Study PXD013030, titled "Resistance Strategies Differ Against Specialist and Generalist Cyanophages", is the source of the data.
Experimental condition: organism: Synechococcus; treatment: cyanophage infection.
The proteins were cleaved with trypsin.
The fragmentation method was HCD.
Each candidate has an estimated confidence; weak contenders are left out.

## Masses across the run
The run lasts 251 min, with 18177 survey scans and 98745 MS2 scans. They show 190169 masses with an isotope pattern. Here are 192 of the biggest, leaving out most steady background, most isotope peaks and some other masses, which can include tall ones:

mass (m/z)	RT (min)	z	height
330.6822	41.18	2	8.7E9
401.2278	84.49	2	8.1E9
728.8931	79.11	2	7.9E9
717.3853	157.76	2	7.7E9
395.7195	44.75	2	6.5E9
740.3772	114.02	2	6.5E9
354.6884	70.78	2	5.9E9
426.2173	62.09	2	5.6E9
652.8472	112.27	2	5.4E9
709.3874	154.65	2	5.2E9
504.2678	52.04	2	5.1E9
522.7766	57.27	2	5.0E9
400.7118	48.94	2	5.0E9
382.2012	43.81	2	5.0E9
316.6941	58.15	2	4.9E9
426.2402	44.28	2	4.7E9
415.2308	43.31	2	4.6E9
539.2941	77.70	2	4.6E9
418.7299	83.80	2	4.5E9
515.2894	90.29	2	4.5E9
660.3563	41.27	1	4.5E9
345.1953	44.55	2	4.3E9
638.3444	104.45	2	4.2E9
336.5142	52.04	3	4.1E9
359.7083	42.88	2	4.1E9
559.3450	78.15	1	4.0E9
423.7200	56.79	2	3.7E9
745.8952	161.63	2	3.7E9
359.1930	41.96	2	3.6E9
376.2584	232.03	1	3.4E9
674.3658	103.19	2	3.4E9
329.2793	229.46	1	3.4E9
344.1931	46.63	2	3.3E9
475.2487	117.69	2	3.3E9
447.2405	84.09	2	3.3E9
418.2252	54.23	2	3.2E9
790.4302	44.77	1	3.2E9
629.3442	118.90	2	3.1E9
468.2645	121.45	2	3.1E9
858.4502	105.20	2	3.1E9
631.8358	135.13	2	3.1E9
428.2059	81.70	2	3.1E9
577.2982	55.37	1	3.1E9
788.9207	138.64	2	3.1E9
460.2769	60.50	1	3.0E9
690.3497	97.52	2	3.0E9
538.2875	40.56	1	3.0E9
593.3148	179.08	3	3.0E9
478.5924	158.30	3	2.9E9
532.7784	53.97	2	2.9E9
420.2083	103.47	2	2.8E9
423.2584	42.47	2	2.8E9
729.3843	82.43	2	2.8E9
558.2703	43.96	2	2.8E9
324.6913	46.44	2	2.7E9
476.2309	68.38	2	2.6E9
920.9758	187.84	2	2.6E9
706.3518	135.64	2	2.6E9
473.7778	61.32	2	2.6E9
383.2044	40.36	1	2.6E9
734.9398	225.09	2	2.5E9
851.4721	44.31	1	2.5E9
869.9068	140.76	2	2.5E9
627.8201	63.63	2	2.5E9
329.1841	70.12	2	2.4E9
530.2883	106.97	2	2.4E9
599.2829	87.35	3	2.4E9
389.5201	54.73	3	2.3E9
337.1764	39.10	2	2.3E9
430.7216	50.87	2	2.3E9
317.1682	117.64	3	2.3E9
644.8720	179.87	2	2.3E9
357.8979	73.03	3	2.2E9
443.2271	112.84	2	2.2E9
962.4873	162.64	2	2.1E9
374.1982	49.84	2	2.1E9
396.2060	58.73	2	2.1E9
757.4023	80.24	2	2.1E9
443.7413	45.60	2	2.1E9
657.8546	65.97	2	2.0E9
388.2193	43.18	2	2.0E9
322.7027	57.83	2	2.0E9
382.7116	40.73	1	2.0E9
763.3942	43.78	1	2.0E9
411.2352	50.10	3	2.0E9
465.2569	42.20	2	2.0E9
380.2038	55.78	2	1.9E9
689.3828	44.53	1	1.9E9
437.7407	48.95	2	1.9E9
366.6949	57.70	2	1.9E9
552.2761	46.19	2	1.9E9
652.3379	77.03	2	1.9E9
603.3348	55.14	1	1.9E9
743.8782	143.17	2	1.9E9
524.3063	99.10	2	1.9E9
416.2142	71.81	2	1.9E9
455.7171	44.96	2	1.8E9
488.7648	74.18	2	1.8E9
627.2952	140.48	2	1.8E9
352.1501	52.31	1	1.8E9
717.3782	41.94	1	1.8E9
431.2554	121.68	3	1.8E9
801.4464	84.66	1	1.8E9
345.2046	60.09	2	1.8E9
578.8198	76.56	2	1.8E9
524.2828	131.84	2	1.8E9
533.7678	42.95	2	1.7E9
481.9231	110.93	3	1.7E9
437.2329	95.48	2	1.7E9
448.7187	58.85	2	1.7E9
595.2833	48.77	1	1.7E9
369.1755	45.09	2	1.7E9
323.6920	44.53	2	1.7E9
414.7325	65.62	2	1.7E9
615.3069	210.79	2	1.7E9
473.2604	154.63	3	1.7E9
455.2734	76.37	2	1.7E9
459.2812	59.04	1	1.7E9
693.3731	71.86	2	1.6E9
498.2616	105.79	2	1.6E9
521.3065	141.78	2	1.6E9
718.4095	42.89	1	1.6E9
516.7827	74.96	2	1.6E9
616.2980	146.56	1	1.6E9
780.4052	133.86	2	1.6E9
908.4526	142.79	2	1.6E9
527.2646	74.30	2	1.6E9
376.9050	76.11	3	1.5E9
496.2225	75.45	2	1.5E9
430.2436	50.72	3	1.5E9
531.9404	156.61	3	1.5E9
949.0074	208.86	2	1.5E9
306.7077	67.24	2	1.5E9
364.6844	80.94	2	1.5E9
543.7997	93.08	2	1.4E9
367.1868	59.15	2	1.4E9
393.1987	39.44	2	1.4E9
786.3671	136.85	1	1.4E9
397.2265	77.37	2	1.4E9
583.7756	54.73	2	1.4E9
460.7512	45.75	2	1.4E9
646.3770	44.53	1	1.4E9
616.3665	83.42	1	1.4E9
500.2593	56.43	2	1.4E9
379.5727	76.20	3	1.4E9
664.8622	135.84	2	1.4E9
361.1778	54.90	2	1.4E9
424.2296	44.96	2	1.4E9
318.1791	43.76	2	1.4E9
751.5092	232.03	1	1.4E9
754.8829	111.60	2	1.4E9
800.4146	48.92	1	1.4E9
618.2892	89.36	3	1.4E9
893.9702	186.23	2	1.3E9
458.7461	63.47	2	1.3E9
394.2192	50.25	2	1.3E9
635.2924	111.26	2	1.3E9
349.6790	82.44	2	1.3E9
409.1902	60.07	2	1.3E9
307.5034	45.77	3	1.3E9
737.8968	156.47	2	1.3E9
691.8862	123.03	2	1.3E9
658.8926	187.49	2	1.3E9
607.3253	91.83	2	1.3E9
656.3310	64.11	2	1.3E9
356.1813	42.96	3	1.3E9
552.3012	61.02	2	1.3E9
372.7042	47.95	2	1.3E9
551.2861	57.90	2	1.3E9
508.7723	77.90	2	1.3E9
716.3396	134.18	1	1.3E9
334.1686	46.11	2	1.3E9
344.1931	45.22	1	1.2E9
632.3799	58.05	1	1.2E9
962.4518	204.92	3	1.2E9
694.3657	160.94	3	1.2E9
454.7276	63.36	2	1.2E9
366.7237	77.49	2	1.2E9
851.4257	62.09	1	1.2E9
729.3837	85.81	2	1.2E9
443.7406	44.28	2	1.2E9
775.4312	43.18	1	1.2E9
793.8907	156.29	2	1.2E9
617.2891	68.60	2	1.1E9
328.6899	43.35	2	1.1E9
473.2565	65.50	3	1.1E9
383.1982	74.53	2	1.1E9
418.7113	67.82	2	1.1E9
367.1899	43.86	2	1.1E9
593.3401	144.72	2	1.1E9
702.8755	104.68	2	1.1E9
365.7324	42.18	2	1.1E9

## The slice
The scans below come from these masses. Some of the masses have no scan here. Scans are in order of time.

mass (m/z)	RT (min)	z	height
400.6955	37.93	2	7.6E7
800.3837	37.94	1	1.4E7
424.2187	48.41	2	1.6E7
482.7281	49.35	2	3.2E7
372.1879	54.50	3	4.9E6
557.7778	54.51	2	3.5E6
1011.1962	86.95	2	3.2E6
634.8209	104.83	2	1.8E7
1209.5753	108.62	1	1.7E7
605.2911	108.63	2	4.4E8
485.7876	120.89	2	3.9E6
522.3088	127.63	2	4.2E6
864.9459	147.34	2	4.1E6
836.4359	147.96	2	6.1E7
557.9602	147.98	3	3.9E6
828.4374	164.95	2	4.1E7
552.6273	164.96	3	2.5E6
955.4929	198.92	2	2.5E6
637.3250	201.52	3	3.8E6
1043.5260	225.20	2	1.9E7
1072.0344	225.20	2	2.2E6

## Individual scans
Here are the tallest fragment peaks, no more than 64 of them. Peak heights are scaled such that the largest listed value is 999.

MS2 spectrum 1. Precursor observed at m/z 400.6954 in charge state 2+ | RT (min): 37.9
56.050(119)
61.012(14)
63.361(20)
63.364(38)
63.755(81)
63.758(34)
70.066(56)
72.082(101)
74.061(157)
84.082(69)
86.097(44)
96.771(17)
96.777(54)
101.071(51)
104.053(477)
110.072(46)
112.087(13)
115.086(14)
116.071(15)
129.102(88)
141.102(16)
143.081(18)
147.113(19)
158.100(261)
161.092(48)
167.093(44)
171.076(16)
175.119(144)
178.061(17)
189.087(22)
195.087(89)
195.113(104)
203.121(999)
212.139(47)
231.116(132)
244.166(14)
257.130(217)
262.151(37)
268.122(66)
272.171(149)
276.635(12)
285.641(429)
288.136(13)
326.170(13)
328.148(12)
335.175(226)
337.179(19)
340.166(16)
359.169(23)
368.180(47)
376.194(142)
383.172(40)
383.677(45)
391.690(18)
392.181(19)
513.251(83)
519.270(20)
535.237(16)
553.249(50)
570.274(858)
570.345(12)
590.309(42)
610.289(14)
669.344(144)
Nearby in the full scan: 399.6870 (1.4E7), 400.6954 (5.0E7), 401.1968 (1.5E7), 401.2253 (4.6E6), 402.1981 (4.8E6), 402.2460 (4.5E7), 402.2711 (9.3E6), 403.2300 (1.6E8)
Best match: MVGHNSR, probability 0.99
Ion assignments:
m/z 72.082: immonium V
m/z 104.053: immonium M
m/z 110.072: immonium H
m/z 112.087: immonium R-NH3
m/z 167.093: internal GH-CO
m/z 175.119: y1
m/z 195.087: internal GH
m/z 203.121: a2
m/z 231.116: b2
m/z 257.130: y4^2
m/z 262.151: y2
m/z 276.635: y5-H2O^2
m/z 285.641: y5^2
m/z 288.136: b3
m/z 326.170: y6-H2O^2
m/z 335.175: y6^2
m/z 359.169: y3-NH3
m/z 376.194: y3
m/z 391.690: p-H2O^2
m/z 392.181: p-NH3^2
m/z 513.251: y4
m/z 553.249: y5-NH3
m/z 570.274: y5
m/z 669.344: y6

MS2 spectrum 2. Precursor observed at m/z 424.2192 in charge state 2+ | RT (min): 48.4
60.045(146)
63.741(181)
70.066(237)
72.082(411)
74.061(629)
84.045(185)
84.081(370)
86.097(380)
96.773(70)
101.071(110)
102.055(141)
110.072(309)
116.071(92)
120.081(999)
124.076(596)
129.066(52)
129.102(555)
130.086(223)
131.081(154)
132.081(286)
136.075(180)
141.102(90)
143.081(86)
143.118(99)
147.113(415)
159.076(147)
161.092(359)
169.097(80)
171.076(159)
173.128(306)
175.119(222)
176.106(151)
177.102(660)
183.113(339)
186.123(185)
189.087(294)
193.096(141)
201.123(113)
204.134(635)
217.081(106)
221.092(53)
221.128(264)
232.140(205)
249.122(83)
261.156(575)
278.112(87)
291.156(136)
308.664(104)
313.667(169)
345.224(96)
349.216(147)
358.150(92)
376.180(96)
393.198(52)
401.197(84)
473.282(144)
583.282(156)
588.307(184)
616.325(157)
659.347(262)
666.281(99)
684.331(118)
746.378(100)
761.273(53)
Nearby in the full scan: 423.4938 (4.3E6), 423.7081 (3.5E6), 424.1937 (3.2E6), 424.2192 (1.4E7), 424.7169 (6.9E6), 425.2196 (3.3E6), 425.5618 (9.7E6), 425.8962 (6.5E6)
Best match: TSADQLGR, probability 0.99
Ion assignments:
m/z 60.045: immonium S
m/z 74.061: a1
m/z 84.045: immonium Q-NH3
m/z 86.097: immonium L/I
m/z 101.071: immonium Q
m/z 161.092: a2
m/z 171.076: b2-H2O
m/z 175.119: y1
m/z 189.087: b2
m/z 232.140: y2
m/z 345.224: y3
m/z 473.282: y4
m/z 588.307: y5
m/z 659.347: y6
m/z 746.378: y7

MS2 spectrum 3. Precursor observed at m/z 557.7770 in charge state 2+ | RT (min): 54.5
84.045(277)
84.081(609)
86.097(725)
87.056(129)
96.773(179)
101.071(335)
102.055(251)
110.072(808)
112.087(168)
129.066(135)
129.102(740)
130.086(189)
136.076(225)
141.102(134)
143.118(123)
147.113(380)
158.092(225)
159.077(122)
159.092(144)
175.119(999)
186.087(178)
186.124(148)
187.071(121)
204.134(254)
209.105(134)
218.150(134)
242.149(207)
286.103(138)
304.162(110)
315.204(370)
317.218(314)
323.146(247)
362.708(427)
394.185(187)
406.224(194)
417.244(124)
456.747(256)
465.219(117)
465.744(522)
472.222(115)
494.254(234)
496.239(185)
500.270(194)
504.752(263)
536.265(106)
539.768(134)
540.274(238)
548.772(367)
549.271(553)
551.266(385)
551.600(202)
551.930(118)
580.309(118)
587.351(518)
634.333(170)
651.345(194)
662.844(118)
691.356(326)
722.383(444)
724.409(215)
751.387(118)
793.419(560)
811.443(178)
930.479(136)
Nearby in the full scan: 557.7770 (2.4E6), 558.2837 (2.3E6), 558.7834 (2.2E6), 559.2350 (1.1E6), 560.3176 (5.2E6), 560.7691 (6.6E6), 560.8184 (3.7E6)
Best match: DSTSHGIIER, probability 0.99
Ion assignments:
m/z 84.045: immonium E-H2O
m/z 86.097: immonium L/I
m/z 102.055: immonium E
m/z 110.072: immonium H
m/z 112.087: immonium R-NH3
m/z 158.092: y1-NH3
m/z 175.119: y1
m/z 286.103: b3-H2O
m/z 304.162: y2
m/z 362.708: y6^2
m/z 406.224: y7^2
m/z 417.244: y3
m/z 456.747: y8^2
m/z 548.772: p-H2O^2
m/z 587.351: y5
m/z 724.409: y6
m/z 811.443: y7

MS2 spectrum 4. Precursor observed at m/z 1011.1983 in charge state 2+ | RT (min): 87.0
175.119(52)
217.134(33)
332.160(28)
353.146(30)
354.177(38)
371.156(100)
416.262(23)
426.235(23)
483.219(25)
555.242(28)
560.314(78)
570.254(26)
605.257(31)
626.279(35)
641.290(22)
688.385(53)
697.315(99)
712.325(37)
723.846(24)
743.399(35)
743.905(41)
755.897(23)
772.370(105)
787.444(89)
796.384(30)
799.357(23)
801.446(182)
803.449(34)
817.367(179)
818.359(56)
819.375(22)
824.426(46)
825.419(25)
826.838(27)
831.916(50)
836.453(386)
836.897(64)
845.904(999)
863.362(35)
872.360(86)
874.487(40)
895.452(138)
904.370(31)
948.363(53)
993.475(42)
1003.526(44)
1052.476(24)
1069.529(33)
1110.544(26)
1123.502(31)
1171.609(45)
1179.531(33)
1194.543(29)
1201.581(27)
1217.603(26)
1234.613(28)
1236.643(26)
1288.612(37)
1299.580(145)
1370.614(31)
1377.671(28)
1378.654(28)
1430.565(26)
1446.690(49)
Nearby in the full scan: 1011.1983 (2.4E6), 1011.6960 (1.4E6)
Best match: no reliable match

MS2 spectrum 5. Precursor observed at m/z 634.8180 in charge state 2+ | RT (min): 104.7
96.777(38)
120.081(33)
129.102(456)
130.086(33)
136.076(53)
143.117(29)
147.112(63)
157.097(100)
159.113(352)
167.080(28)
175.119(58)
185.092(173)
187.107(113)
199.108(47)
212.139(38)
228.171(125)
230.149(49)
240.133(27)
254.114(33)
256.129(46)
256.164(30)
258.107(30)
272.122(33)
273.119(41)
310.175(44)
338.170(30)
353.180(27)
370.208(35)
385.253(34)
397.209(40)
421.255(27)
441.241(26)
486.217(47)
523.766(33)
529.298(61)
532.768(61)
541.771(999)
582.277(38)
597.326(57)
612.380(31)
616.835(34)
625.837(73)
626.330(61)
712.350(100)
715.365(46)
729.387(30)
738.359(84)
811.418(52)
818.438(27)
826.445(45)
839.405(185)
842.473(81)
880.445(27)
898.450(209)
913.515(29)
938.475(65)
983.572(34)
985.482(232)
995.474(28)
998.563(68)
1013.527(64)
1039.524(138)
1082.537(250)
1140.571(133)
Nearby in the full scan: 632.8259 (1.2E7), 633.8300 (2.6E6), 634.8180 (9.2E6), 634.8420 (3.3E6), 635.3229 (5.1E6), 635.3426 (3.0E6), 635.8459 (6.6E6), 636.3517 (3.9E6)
Best match: SVPSSVDSISYK, probability 0.90
Ion assignments:
m/z 129.102: y1-H2O
m/z 130.086: y1-NH3
m/z 136.076: immonium Y
m/z 147.112: y1
m/z 157.097: internal PS-CO
m/z 159.113: a2
m/z 167.080: internal PS-H2O
m/z 185.092: internal PS
m/z 187.107: b2
m/z 254.114: internal PSS-H2O
m/z 256.164: a3
m/z 272.122: internal PSS
m/z 310.175: y2
m/z 353.180: b4-H2O
m/z 397.209: y3
m/z 486.217: internal PSSVD
m/z 532.768: y10-H2O^2
m/z 541.771: y10^2
m/z 597.326: y5
m/z 712.350: y6
m/z 811.418: y7
m/z 880.445: y8-H2O
m/z 898.450: y8
m/z 985.482: y9
m/z 1082.537: y10
Another precursor seems to contribute: KTTVTGVEMFR [z=2] - y1 175.119, b2 230.149, y6 738.359, y7 839.405, y8 938.475, y9 1039.524, y10 1140.571

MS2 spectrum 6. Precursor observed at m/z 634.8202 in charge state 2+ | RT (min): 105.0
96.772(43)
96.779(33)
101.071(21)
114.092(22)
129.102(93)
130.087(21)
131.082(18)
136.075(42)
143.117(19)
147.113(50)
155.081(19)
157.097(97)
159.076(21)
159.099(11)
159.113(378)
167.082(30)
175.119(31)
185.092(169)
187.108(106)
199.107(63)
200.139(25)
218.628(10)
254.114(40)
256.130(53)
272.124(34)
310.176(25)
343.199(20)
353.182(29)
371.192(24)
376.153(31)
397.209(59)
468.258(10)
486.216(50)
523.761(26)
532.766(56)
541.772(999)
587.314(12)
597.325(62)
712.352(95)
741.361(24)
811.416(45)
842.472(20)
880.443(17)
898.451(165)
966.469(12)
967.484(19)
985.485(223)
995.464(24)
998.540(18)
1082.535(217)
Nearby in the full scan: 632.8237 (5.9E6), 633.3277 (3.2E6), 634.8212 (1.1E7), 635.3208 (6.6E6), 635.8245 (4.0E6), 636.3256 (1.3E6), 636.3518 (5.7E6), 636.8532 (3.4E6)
The same precursor as scan 5 and at about the same time. Recurring here: scan 5's y3, y5, y6, y7, y8, y9, y10 and y10^2.
Best match: SVPSSVDSISYK, probability 0.99
Ion assignments:
m/z 129.102: y1-H2O
m/z 130.087: y1-NH3
m/z 136.075: immonium Y
m/z 147.113: y1
m/z 157.097: internal PS-CO
m/z 159.113: a2
m/z 167.082: internal PS-H2O
m/z 185.092: internal PS
m/z 187.108: b2
m/z 254.114: internal PSS-H2O
m/z 272.124: internal PSS
m/z 310.176: y2
m/z 343.199: a4
m/z 353.182: b4-H2O
m/z 371.192: b4
m/z 397.209: y3
m/z 486.216: internal PSSVD
m/z 532.766: y10-H2O^2
m/z 541.772: y10^2
m/z 597.325: y5
m/z 712.352: y6
m/z 811.416: y7
m/z 880.443: y8-H2O
m/z 898.451: y8
m/z 985.485: y9
m/z 1082.535: y10

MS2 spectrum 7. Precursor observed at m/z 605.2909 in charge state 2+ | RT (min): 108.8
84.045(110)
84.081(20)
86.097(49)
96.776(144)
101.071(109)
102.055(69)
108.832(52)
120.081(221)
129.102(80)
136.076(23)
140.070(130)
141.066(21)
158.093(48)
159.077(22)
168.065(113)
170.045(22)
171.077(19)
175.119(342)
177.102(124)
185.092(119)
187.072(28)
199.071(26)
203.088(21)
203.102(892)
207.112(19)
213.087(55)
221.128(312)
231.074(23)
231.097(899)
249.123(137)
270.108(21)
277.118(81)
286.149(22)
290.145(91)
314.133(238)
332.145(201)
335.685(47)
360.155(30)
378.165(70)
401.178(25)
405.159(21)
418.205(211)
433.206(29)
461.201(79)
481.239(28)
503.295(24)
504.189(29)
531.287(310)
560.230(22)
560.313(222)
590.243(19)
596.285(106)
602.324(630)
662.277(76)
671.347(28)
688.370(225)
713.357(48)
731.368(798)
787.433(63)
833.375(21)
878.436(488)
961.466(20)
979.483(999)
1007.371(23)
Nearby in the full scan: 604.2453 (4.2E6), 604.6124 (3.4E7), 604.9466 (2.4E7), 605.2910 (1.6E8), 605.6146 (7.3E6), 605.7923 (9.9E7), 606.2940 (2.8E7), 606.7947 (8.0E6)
Best match: TETFEALQDR, probability 0.99
Ion assignments:
m/z 84.045: immonium E-H2O
m/z 86.097: immonium L/I
m/z 101.071: immonium Q
m/z 102.055: immonium E
m/z 120.081: immonium F
m/z 158.093: y1-NH3
m/z 175.119: y1
m/z 203.102: a2
m/z 213.087: b2-H2O
m/z 221.128: internal TF-CO
m/z 231.097: b2
m/z 249.123: internal TF
m/z 277.118: internal FE
m/z 290.145: y2
m/z 314.133: b3-H2O
m/z 332.145: b3
m/z 360.155: internal ETF-H2O
m/z 378.165: internal ETF
m/z 401.178: y3-NH3
m/z 418.205: y3
m/z 461.201: b4-H2O
m/z 481.239: y8-H2O^2
m/z 531.287: y4
m/z 590.243: b5-H2O
m/z 596.285: p-H2O^2
m/z 602.324: y5
m/z 713.357: y6-H2O
m/z 731.368: y6
m/z 878.436: y7
m/z 961.466: y8-H2O
m/z 979.483: y8

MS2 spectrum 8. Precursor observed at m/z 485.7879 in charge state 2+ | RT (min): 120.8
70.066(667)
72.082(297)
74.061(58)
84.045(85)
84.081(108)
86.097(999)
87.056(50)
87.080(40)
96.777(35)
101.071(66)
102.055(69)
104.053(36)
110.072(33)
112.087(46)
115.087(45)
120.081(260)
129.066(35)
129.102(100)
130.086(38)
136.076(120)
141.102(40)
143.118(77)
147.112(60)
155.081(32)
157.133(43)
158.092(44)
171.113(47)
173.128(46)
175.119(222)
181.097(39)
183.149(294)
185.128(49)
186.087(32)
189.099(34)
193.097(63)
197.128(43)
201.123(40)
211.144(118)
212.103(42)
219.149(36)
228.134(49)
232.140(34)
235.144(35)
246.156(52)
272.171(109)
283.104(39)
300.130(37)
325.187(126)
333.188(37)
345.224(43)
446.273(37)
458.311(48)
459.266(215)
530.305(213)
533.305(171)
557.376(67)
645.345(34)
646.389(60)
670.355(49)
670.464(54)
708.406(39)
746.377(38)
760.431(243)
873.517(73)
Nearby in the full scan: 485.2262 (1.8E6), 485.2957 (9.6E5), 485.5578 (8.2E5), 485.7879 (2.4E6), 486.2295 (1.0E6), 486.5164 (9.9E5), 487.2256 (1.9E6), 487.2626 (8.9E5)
Best match: PLNISLSAR, probability 0.99
Ion assignments:
m/z 70.066: immonium P
m/z 86.097: immonium L/I
m/z 87.056: immonium N
m/z 112.087: immonium R-NH3
m/z 158.092: y1-NH3
m/z 173.128: internal IS-CO
m/z 175.119: y1
m/z 183.149: a2
m/z 201.123: internal IS
m/z 211.144: b2
m/z 228.134: internal LN
m/z 246.156: y2
m/z 325.187: b3
m/z 333.188: y3
m/z 446.273: y4
m/z 533.305: y5
m/z 646.389: y6
m/z 760.431: y7
m/z 873.517: y8

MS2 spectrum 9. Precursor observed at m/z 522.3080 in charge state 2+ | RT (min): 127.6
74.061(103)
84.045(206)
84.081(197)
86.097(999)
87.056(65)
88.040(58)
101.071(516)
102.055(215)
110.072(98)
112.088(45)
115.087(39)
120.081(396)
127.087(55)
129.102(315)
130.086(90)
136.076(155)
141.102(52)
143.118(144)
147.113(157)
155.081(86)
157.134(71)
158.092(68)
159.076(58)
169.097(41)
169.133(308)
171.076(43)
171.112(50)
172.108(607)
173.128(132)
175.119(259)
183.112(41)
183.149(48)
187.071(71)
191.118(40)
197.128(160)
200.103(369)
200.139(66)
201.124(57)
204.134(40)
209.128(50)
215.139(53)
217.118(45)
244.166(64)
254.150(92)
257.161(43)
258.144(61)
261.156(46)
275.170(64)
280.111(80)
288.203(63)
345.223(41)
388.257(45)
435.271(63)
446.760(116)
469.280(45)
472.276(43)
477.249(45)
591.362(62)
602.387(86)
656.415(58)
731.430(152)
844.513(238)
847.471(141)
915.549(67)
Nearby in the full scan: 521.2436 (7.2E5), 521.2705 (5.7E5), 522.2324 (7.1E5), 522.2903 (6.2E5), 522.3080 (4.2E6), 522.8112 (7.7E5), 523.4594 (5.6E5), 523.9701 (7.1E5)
Best match: (cam)-AAIETLLQK, probability 0.80
Ion assignments:
m/z 74.061: immonium T
m/z 84.045: immonium E-H2O
m/z 84.081: immonium K-NH3
m/z 86.097: immonium L/I
m/z 101.071: a1
m/z 102.055: immonium E
m/z 129.102: y1-H2O
m/z 130.086: y1-NH3
m/z 147.113: y1
m/z 172.108: a2
m/z 197.128: internal TL-H2O
m/z 200.103: b2
m/z 215.139: internal TL
m/z 257.161: y2-H2O
m/z 258.144: y2-NH3
m/z 275.170: y2
m/z 388.257: y3
m/z 602.387: y5
m/z 731.430: y6
m/z 844.513: y7
m/z 915.549: y8

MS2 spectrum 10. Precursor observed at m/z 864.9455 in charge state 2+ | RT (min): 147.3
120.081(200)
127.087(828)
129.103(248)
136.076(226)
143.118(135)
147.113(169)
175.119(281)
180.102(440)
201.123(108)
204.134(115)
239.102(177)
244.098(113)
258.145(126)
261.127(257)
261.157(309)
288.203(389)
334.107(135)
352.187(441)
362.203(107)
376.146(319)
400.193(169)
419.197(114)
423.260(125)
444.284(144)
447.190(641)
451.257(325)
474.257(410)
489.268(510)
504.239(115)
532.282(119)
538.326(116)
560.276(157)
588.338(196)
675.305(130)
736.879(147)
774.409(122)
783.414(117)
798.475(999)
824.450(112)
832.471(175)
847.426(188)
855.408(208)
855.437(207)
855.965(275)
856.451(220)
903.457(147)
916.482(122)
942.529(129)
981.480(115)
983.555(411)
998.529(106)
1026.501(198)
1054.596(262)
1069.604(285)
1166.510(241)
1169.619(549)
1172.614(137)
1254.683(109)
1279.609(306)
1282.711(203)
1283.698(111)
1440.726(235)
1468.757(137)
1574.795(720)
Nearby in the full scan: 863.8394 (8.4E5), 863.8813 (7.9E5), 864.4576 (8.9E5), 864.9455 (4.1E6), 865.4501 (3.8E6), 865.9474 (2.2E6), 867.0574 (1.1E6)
Best match: LM(ox)DAIDAGQPLVLD(cam)GK, probability 0.70
Ion assignments:
m/z 129.103: y1-H2O
m/z 147.113: y1
m/z 204.134: y2
m/z 261.127: b2
m/z 334.107: internal M(ox)DA
m/z 419.197: a4
m/z 447.190: b4
m/z 489.268: y4
m/z 532.282: a5
m/z 560.276: b5
m/z 588.338: y5
m/z 675.305: b6
m/z 798.475: y7
m/z 983.555: y9
m/z 1054.596: y10
m/z 1169.619: y11
m/z 1282.711: y12
m/z 1468.757: y14

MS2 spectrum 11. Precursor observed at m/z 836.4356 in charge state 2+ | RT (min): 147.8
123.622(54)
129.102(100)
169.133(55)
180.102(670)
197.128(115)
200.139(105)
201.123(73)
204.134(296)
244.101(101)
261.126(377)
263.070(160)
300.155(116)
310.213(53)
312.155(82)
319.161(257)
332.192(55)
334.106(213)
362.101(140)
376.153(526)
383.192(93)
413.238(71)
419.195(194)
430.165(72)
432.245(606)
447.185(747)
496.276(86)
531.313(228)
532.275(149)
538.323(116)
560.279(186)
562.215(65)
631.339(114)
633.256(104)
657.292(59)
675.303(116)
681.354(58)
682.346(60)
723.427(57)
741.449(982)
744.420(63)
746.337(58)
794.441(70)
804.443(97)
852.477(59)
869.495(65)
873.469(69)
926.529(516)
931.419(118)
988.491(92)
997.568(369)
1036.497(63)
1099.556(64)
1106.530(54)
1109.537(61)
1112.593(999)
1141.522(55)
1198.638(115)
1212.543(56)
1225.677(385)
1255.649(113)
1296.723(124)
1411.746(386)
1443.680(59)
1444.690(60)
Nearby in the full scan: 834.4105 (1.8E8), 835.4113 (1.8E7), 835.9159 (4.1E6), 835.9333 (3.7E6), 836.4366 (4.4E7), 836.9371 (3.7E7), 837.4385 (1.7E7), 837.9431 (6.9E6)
Best match: LM(ox)DAIDAGQPLVLDGK, probability 0.99
Ion assignments:
m/z 129.102: y1-H2O
m/z 197.128: b2-CH4SO
m/z 204.134: y2
m/z 261.126: b2
m/z 263.070: internal M(ox)D
m/z 300.155: internal DAI
m/z 310.213: internal PLV
m/z 312.155: b3-CH4SO
m/z 319.161: y3
m/z 334.106: internal M(ox)DA
m/z 376.153: b3
m/z 383.192: b4-CH4SO
m/z 419.195: a4
m/z 432.245: y4
m/z 447.185: b4
m/z 496.276: b5-CH4SO
m/z 531.313: y5
m/z 538.323: internal PLVLD
m/z 560.279: b5
m/z 657.292: b6-H2O
m/z 675.303: b6
m/z 741.449: y7
m/z 746.337: b7
m/z 852.477: y8-NH3
m/z 926.529: y9
m/z 931.419: b9
m/z 997.568: y10
m/z 1112.593: y11
m/z 1225.677: y12
m/z 1296.723: y13
m/z 1411.746: y14

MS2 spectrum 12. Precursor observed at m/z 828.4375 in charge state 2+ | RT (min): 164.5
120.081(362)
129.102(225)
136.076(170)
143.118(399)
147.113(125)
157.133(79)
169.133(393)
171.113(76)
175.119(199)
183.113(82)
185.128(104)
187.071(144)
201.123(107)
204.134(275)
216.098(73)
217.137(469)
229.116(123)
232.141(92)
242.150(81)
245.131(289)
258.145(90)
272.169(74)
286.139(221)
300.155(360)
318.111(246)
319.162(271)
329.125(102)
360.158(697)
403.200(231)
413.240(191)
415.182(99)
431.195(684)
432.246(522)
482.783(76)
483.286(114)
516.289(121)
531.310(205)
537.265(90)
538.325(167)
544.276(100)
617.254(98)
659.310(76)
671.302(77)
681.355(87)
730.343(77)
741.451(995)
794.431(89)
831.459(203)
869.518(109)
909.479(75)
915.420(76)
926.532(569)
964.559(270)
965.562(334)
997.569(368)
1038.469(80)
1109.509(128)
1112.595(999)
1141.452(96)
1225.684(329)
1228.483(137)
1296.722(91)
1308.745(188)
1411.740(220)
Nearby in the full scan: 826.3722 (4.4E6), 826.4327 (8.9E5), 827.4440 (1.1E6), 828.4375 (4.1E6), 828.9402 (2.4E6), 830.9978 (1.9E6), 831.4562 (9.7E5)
Compared with scan 11, this peptide measures about 16.00 Da lighter. Shared peaks include that scan's y5, y7, y9, y10, y11, y12, y13 and y14. Moved by the same mass: that scan's b2 to 245.131, b3 to 360.158, b4 to 431.195, b5 to 544.276, b6 to 659.310.
Best match: LMDAIDAGQPLVLDGK, probability 0.99
Ion assignments:
m/z 129.102: y1-H2O
m/z 147.113: y1
m/z 157.133: internal AI-CO
m/z 185.128: internal AI
m/z 187.071: internal DA
m/z 201.123: internal ID-CO
m/z 204.134: y2
m/z 217.137: a2
m/z 229.116: internal ID
m/z 245.131: b2
m/z 286.139: internal LDG
m/z 300.155: internal DAI
m/z 318.111: internal MDA
m/z 319.162: y3
m/z 360.158: b3
m/z 403.200: a4
m/z 415.182: internal DAID
m/z 431.195: b4
m/z 432.246: y4
m/z 531.310: y5
m/z 538.325: internal PLVLD
m/z 544.276: b5
m/z 659.310: b6
m/z 730.343: b7
m/z 741.451: y7
m/z 869.518: y8
m/z 915.420: b9
m/z 926.532: y9
m/z 997.569: y10
m/z 1112.595: y11
m/z 1225.684: y12
m/z 1296.722: y13
m/z 1411.740: y14

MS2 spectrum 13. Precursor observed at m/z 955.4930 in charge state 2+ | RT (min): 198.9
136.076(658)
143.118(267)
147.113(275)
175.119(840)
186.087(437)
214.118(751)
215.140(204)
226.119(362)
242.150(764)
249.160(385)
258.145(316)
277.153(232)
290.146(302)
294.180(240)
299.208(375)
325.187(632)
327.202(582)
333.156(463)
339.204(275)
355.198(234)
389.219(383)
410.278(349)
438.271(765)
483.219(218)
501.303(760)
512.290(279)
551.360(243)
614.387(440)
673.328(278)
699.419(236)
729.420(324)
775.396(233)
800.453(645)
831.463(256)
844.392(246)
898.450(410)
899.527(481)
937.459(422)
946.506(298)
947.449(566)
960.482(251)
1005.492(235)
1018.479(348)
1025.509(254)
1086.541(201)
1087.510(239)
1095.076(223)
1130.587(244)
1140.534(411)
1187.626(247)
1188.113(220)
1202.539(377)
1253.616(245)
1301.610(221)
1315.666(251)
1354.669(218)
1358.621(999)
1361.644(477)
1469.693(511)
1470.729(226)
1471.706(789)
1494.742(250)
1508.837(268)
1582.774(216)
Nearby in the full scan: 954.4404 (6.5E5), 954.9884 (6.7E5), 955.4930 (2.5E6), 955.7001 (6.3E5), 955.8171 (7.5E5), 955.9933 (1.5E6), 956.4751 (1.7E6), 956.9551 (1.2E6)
Best match: LPGAVIGVDYALEYGTDR with an M+1 precursor, probability 0.99
Ion assignments:
m/z 136.076: immonium Y
m/z 175.119: y1
m/z 226.119: internal PGA
m/z 290.146: y2
m/z 325.187: internal PGAV
m/z 339.204: b4
m/z 410.278: a5
m/z 438.271: b5
m/z 551.360: b6
m/z 898.450: y17^2
m/z 1087.510: y9
m/z 1202.539: y10
m/z 1301.610: y11
m/z 1358.621: y12
m/z 1471.706: y13

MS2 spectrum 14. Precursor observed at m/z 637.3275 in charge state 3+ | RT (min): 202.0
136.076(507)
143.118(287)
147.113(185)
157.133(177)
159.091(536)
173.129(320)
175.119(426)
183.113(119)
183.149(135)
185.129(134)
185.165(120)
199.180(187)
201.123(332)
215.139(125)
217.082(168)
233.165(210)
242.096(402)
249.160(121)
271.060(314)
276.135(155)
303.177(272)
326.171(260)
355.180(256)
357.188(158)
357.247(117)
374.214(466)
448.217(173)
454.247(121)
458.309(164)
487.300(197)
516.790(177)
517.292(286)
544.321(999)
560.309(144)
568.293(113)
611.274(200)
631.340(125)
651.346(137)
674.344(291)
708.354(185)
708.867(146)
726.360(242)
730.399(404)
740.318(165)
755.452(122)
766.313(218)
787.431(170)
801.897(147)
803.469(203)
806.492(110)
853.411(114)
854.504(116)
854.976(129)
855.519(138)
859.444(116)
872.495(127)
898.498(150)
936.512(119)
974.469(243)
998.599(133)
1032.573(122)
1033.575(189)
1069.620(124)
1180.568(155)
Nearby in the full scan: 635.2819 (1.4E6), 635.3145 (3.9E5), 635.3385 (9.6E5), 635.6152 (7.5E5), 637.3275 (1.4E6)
Best match: LPGAVIGVDYALEYGTDR with an M+1 precursor, probability 0.80
Ion assignments:
m/z 136.076: immonium Y
m/z 175.119: y1
m/z 183.149: a2
m/z 448.217: y4
m/z 611.274: y5
m/z 740.318: y6
m/z 853.411: y7

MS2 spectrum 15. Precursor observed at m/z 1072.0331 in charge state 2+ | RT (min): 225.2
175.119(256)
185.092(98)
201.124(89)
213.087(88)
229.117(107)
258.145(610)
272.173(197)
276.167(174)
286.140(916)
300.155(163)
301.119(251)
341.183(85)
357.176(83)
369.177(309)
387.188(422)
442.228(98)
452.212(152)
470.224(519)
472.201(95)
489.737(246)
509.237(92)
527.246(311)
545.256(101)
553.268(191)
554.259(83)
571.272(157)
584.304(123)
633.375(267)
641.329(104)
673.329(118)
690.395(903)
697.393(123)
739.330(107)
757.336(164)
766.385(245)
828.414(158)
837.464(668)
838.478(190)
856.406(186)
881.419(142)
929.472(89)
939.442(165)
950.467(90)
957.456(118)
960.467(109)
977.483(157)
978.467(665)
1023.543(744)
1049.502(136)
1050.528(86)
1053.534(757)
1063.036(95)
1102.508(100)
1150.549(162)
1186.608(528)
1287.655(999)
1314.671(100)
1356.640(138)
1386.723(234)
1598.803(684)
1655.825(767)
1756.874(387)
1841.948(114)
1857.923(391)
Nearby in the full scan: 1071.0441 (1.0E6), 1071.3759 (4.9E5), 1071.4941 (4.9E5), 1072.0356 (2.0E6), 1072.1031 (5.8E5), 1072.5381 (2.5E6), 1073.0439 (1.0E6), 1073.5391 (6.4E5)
Best match: VE(cam)TTGPDVTYWFGPFLTR, probability 0.45; else (cam)-VETTGPDVTYWFGPFLTR, probability 0.20
Ion assignments, taking the likeliest candidate:
m/z 175.119: y1
m/z 185.092: internal PD-CO
m/z 201.124: internal VT
m/z 213.087: internal PD
m/z 258.145: a2
m/z 276.167: y2
m/z 286.140: b2
m/z 357.176: internal TTGP
m/z 369.177: b3-H2O
m/z 387.188: b3
m/z 470.224: b4-H2O
m/z 527.246: b5-H2O
m/z 545.256: b5
m/z 633.375: y5
m/z 690.395: y6
m/z 739.330: b7-H2O
m/z 757.336: b7
m/z 828.414: y14^2
m/z 837.464: y7
m/z 856.406: b8
m/z 929.472: y16^2
m/z 939.442: b9-H2O
m/z 957.456: b9
m/z 1023.543: y8
m/z 1102.508: b10-H2O
m/z 1186.608: y9
m/z 1287.655: y10
m/z 1386.723: y11
m/z 1598.803: y13
m/z 1655.825: y14
m/z 1756.874: y15
m/z 1857.923: y16

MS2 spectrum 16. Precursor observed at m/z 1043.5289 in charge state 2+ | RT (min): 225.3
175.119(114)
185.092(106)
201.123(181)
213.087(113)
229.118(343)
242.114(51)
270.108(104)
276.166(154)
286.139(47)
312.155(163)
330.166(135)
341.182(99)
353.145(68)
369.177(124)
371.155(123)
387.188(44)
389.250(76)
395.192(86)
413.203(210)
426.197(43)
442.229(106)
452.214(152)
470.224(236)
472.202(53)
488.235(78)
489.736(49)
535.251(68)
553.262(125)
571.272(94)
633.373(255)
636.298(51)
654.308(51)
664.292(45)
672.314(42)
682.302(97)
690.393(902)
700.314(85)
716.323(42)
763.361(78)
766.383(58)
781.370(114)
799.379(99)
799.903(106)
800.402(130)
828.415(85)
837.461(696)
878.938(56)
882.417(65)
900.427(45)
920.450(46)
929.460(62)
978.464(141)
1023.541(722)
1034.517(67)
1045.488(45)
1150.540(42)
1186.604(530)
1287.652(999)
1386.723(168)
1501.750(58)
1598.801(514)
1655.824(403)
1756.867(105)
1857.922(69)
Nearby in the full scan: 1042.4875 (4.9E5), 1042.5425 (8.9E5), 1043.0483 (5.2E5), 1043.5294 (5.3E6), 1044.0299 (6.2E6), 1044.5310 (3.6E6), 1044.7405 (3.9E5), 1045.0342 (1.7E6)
Best match: VETTGPDVTYWFGPFLTR, probability 0.90
Ion assignments:
m/z 175.119: y1
m/z 185.092: internal PD-CO
m/z 201.123: a2
m/z 213.087: internal PD
m/z 229.118: b2
m/z 270.108: internal GPD
m/z 276.166: y2
m/z 312.155: b3-H2O
m/z 330.166: b3
m/z 369.177: internal GPDV
m/z 371.155: internal TGPD
m/z 389.250: y3
m/z 413.203: b4-H2O
m/z 470.224: b5-H2O
m/z 488.235: b5
m/z 633.373: y5
m/z 682.302: b7-H2O
m/z 690.393: y6
m/z 700.314: b7
m/z 781.370: b8-H2O
m/z 799.379: b8
m/z 799.903: y13^2
m/z 800.402: y13^2 13C
m/z 828.415: y14^2
m/z 837.461: y7
m/z 878.938: y15^2
m/z 882.417: b9-H2O
m/z 900.427: b9
m/z 920.450: y16-H2O^2
m/z 929.460: y16^2
m/z 1023.541: y8
m/z 1034.517: p-H2O^2
m/z 1045.488: b10-H2O
m/z 1186.604: y9
m/z 1287.652: y10
m/z 1386.723: y11
m/z 1501.750: y12
m/z 1598.801: y13
m/z 1655.824: y14
m/z 1756.867: y15
m/z 1857.922: y16

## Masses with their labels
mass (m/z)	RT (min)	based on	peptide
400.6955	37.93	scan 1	MVGHNSR
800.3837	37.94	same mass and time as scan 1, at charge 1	MVGHNSR
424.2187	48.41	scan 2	TSADQLGR
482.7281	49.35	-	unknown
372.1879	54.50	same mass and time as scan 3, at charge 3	DSTSHGIIER
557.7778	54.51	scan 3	DSTSHGIIER
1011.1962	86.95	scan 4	unknown
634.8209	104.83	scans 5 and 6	SVPSSVDSISYK
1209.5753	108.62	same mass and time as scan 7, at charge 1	TETFEALQDR
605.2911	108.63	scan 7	TETFEALQDR
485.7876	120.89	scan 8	PLNISLSAR
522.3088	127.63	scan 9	(cam)-AAIETLLQK (uncertain)
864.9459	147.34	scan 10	LM(ox)DAIDAGQPLVLD(cam)GK (uncertain)
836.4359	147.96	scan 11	LM(ox)DAIDAGQPLVLDGK
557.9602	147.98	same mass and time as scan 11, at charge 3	LM(ox)DAIDAGQPLVLDGK
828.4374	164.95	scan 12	LMDAIDAGQPLVLDGK
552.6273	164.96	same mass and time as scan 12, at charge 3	LMDAIDAGQPLVLDGK
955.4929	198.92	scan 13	LPGAVIGVDYALEYGTDR with an M+1 precursor
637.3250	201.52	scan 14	LPGAVIGVDYALEYGTDR with an M+1 precursor (uncertain)
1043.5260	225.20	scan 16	VETTGPDVTYWFGPFLTR
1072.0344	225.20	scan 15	VE(cam)TTGPDVTYWFGPFLTR (only a guess)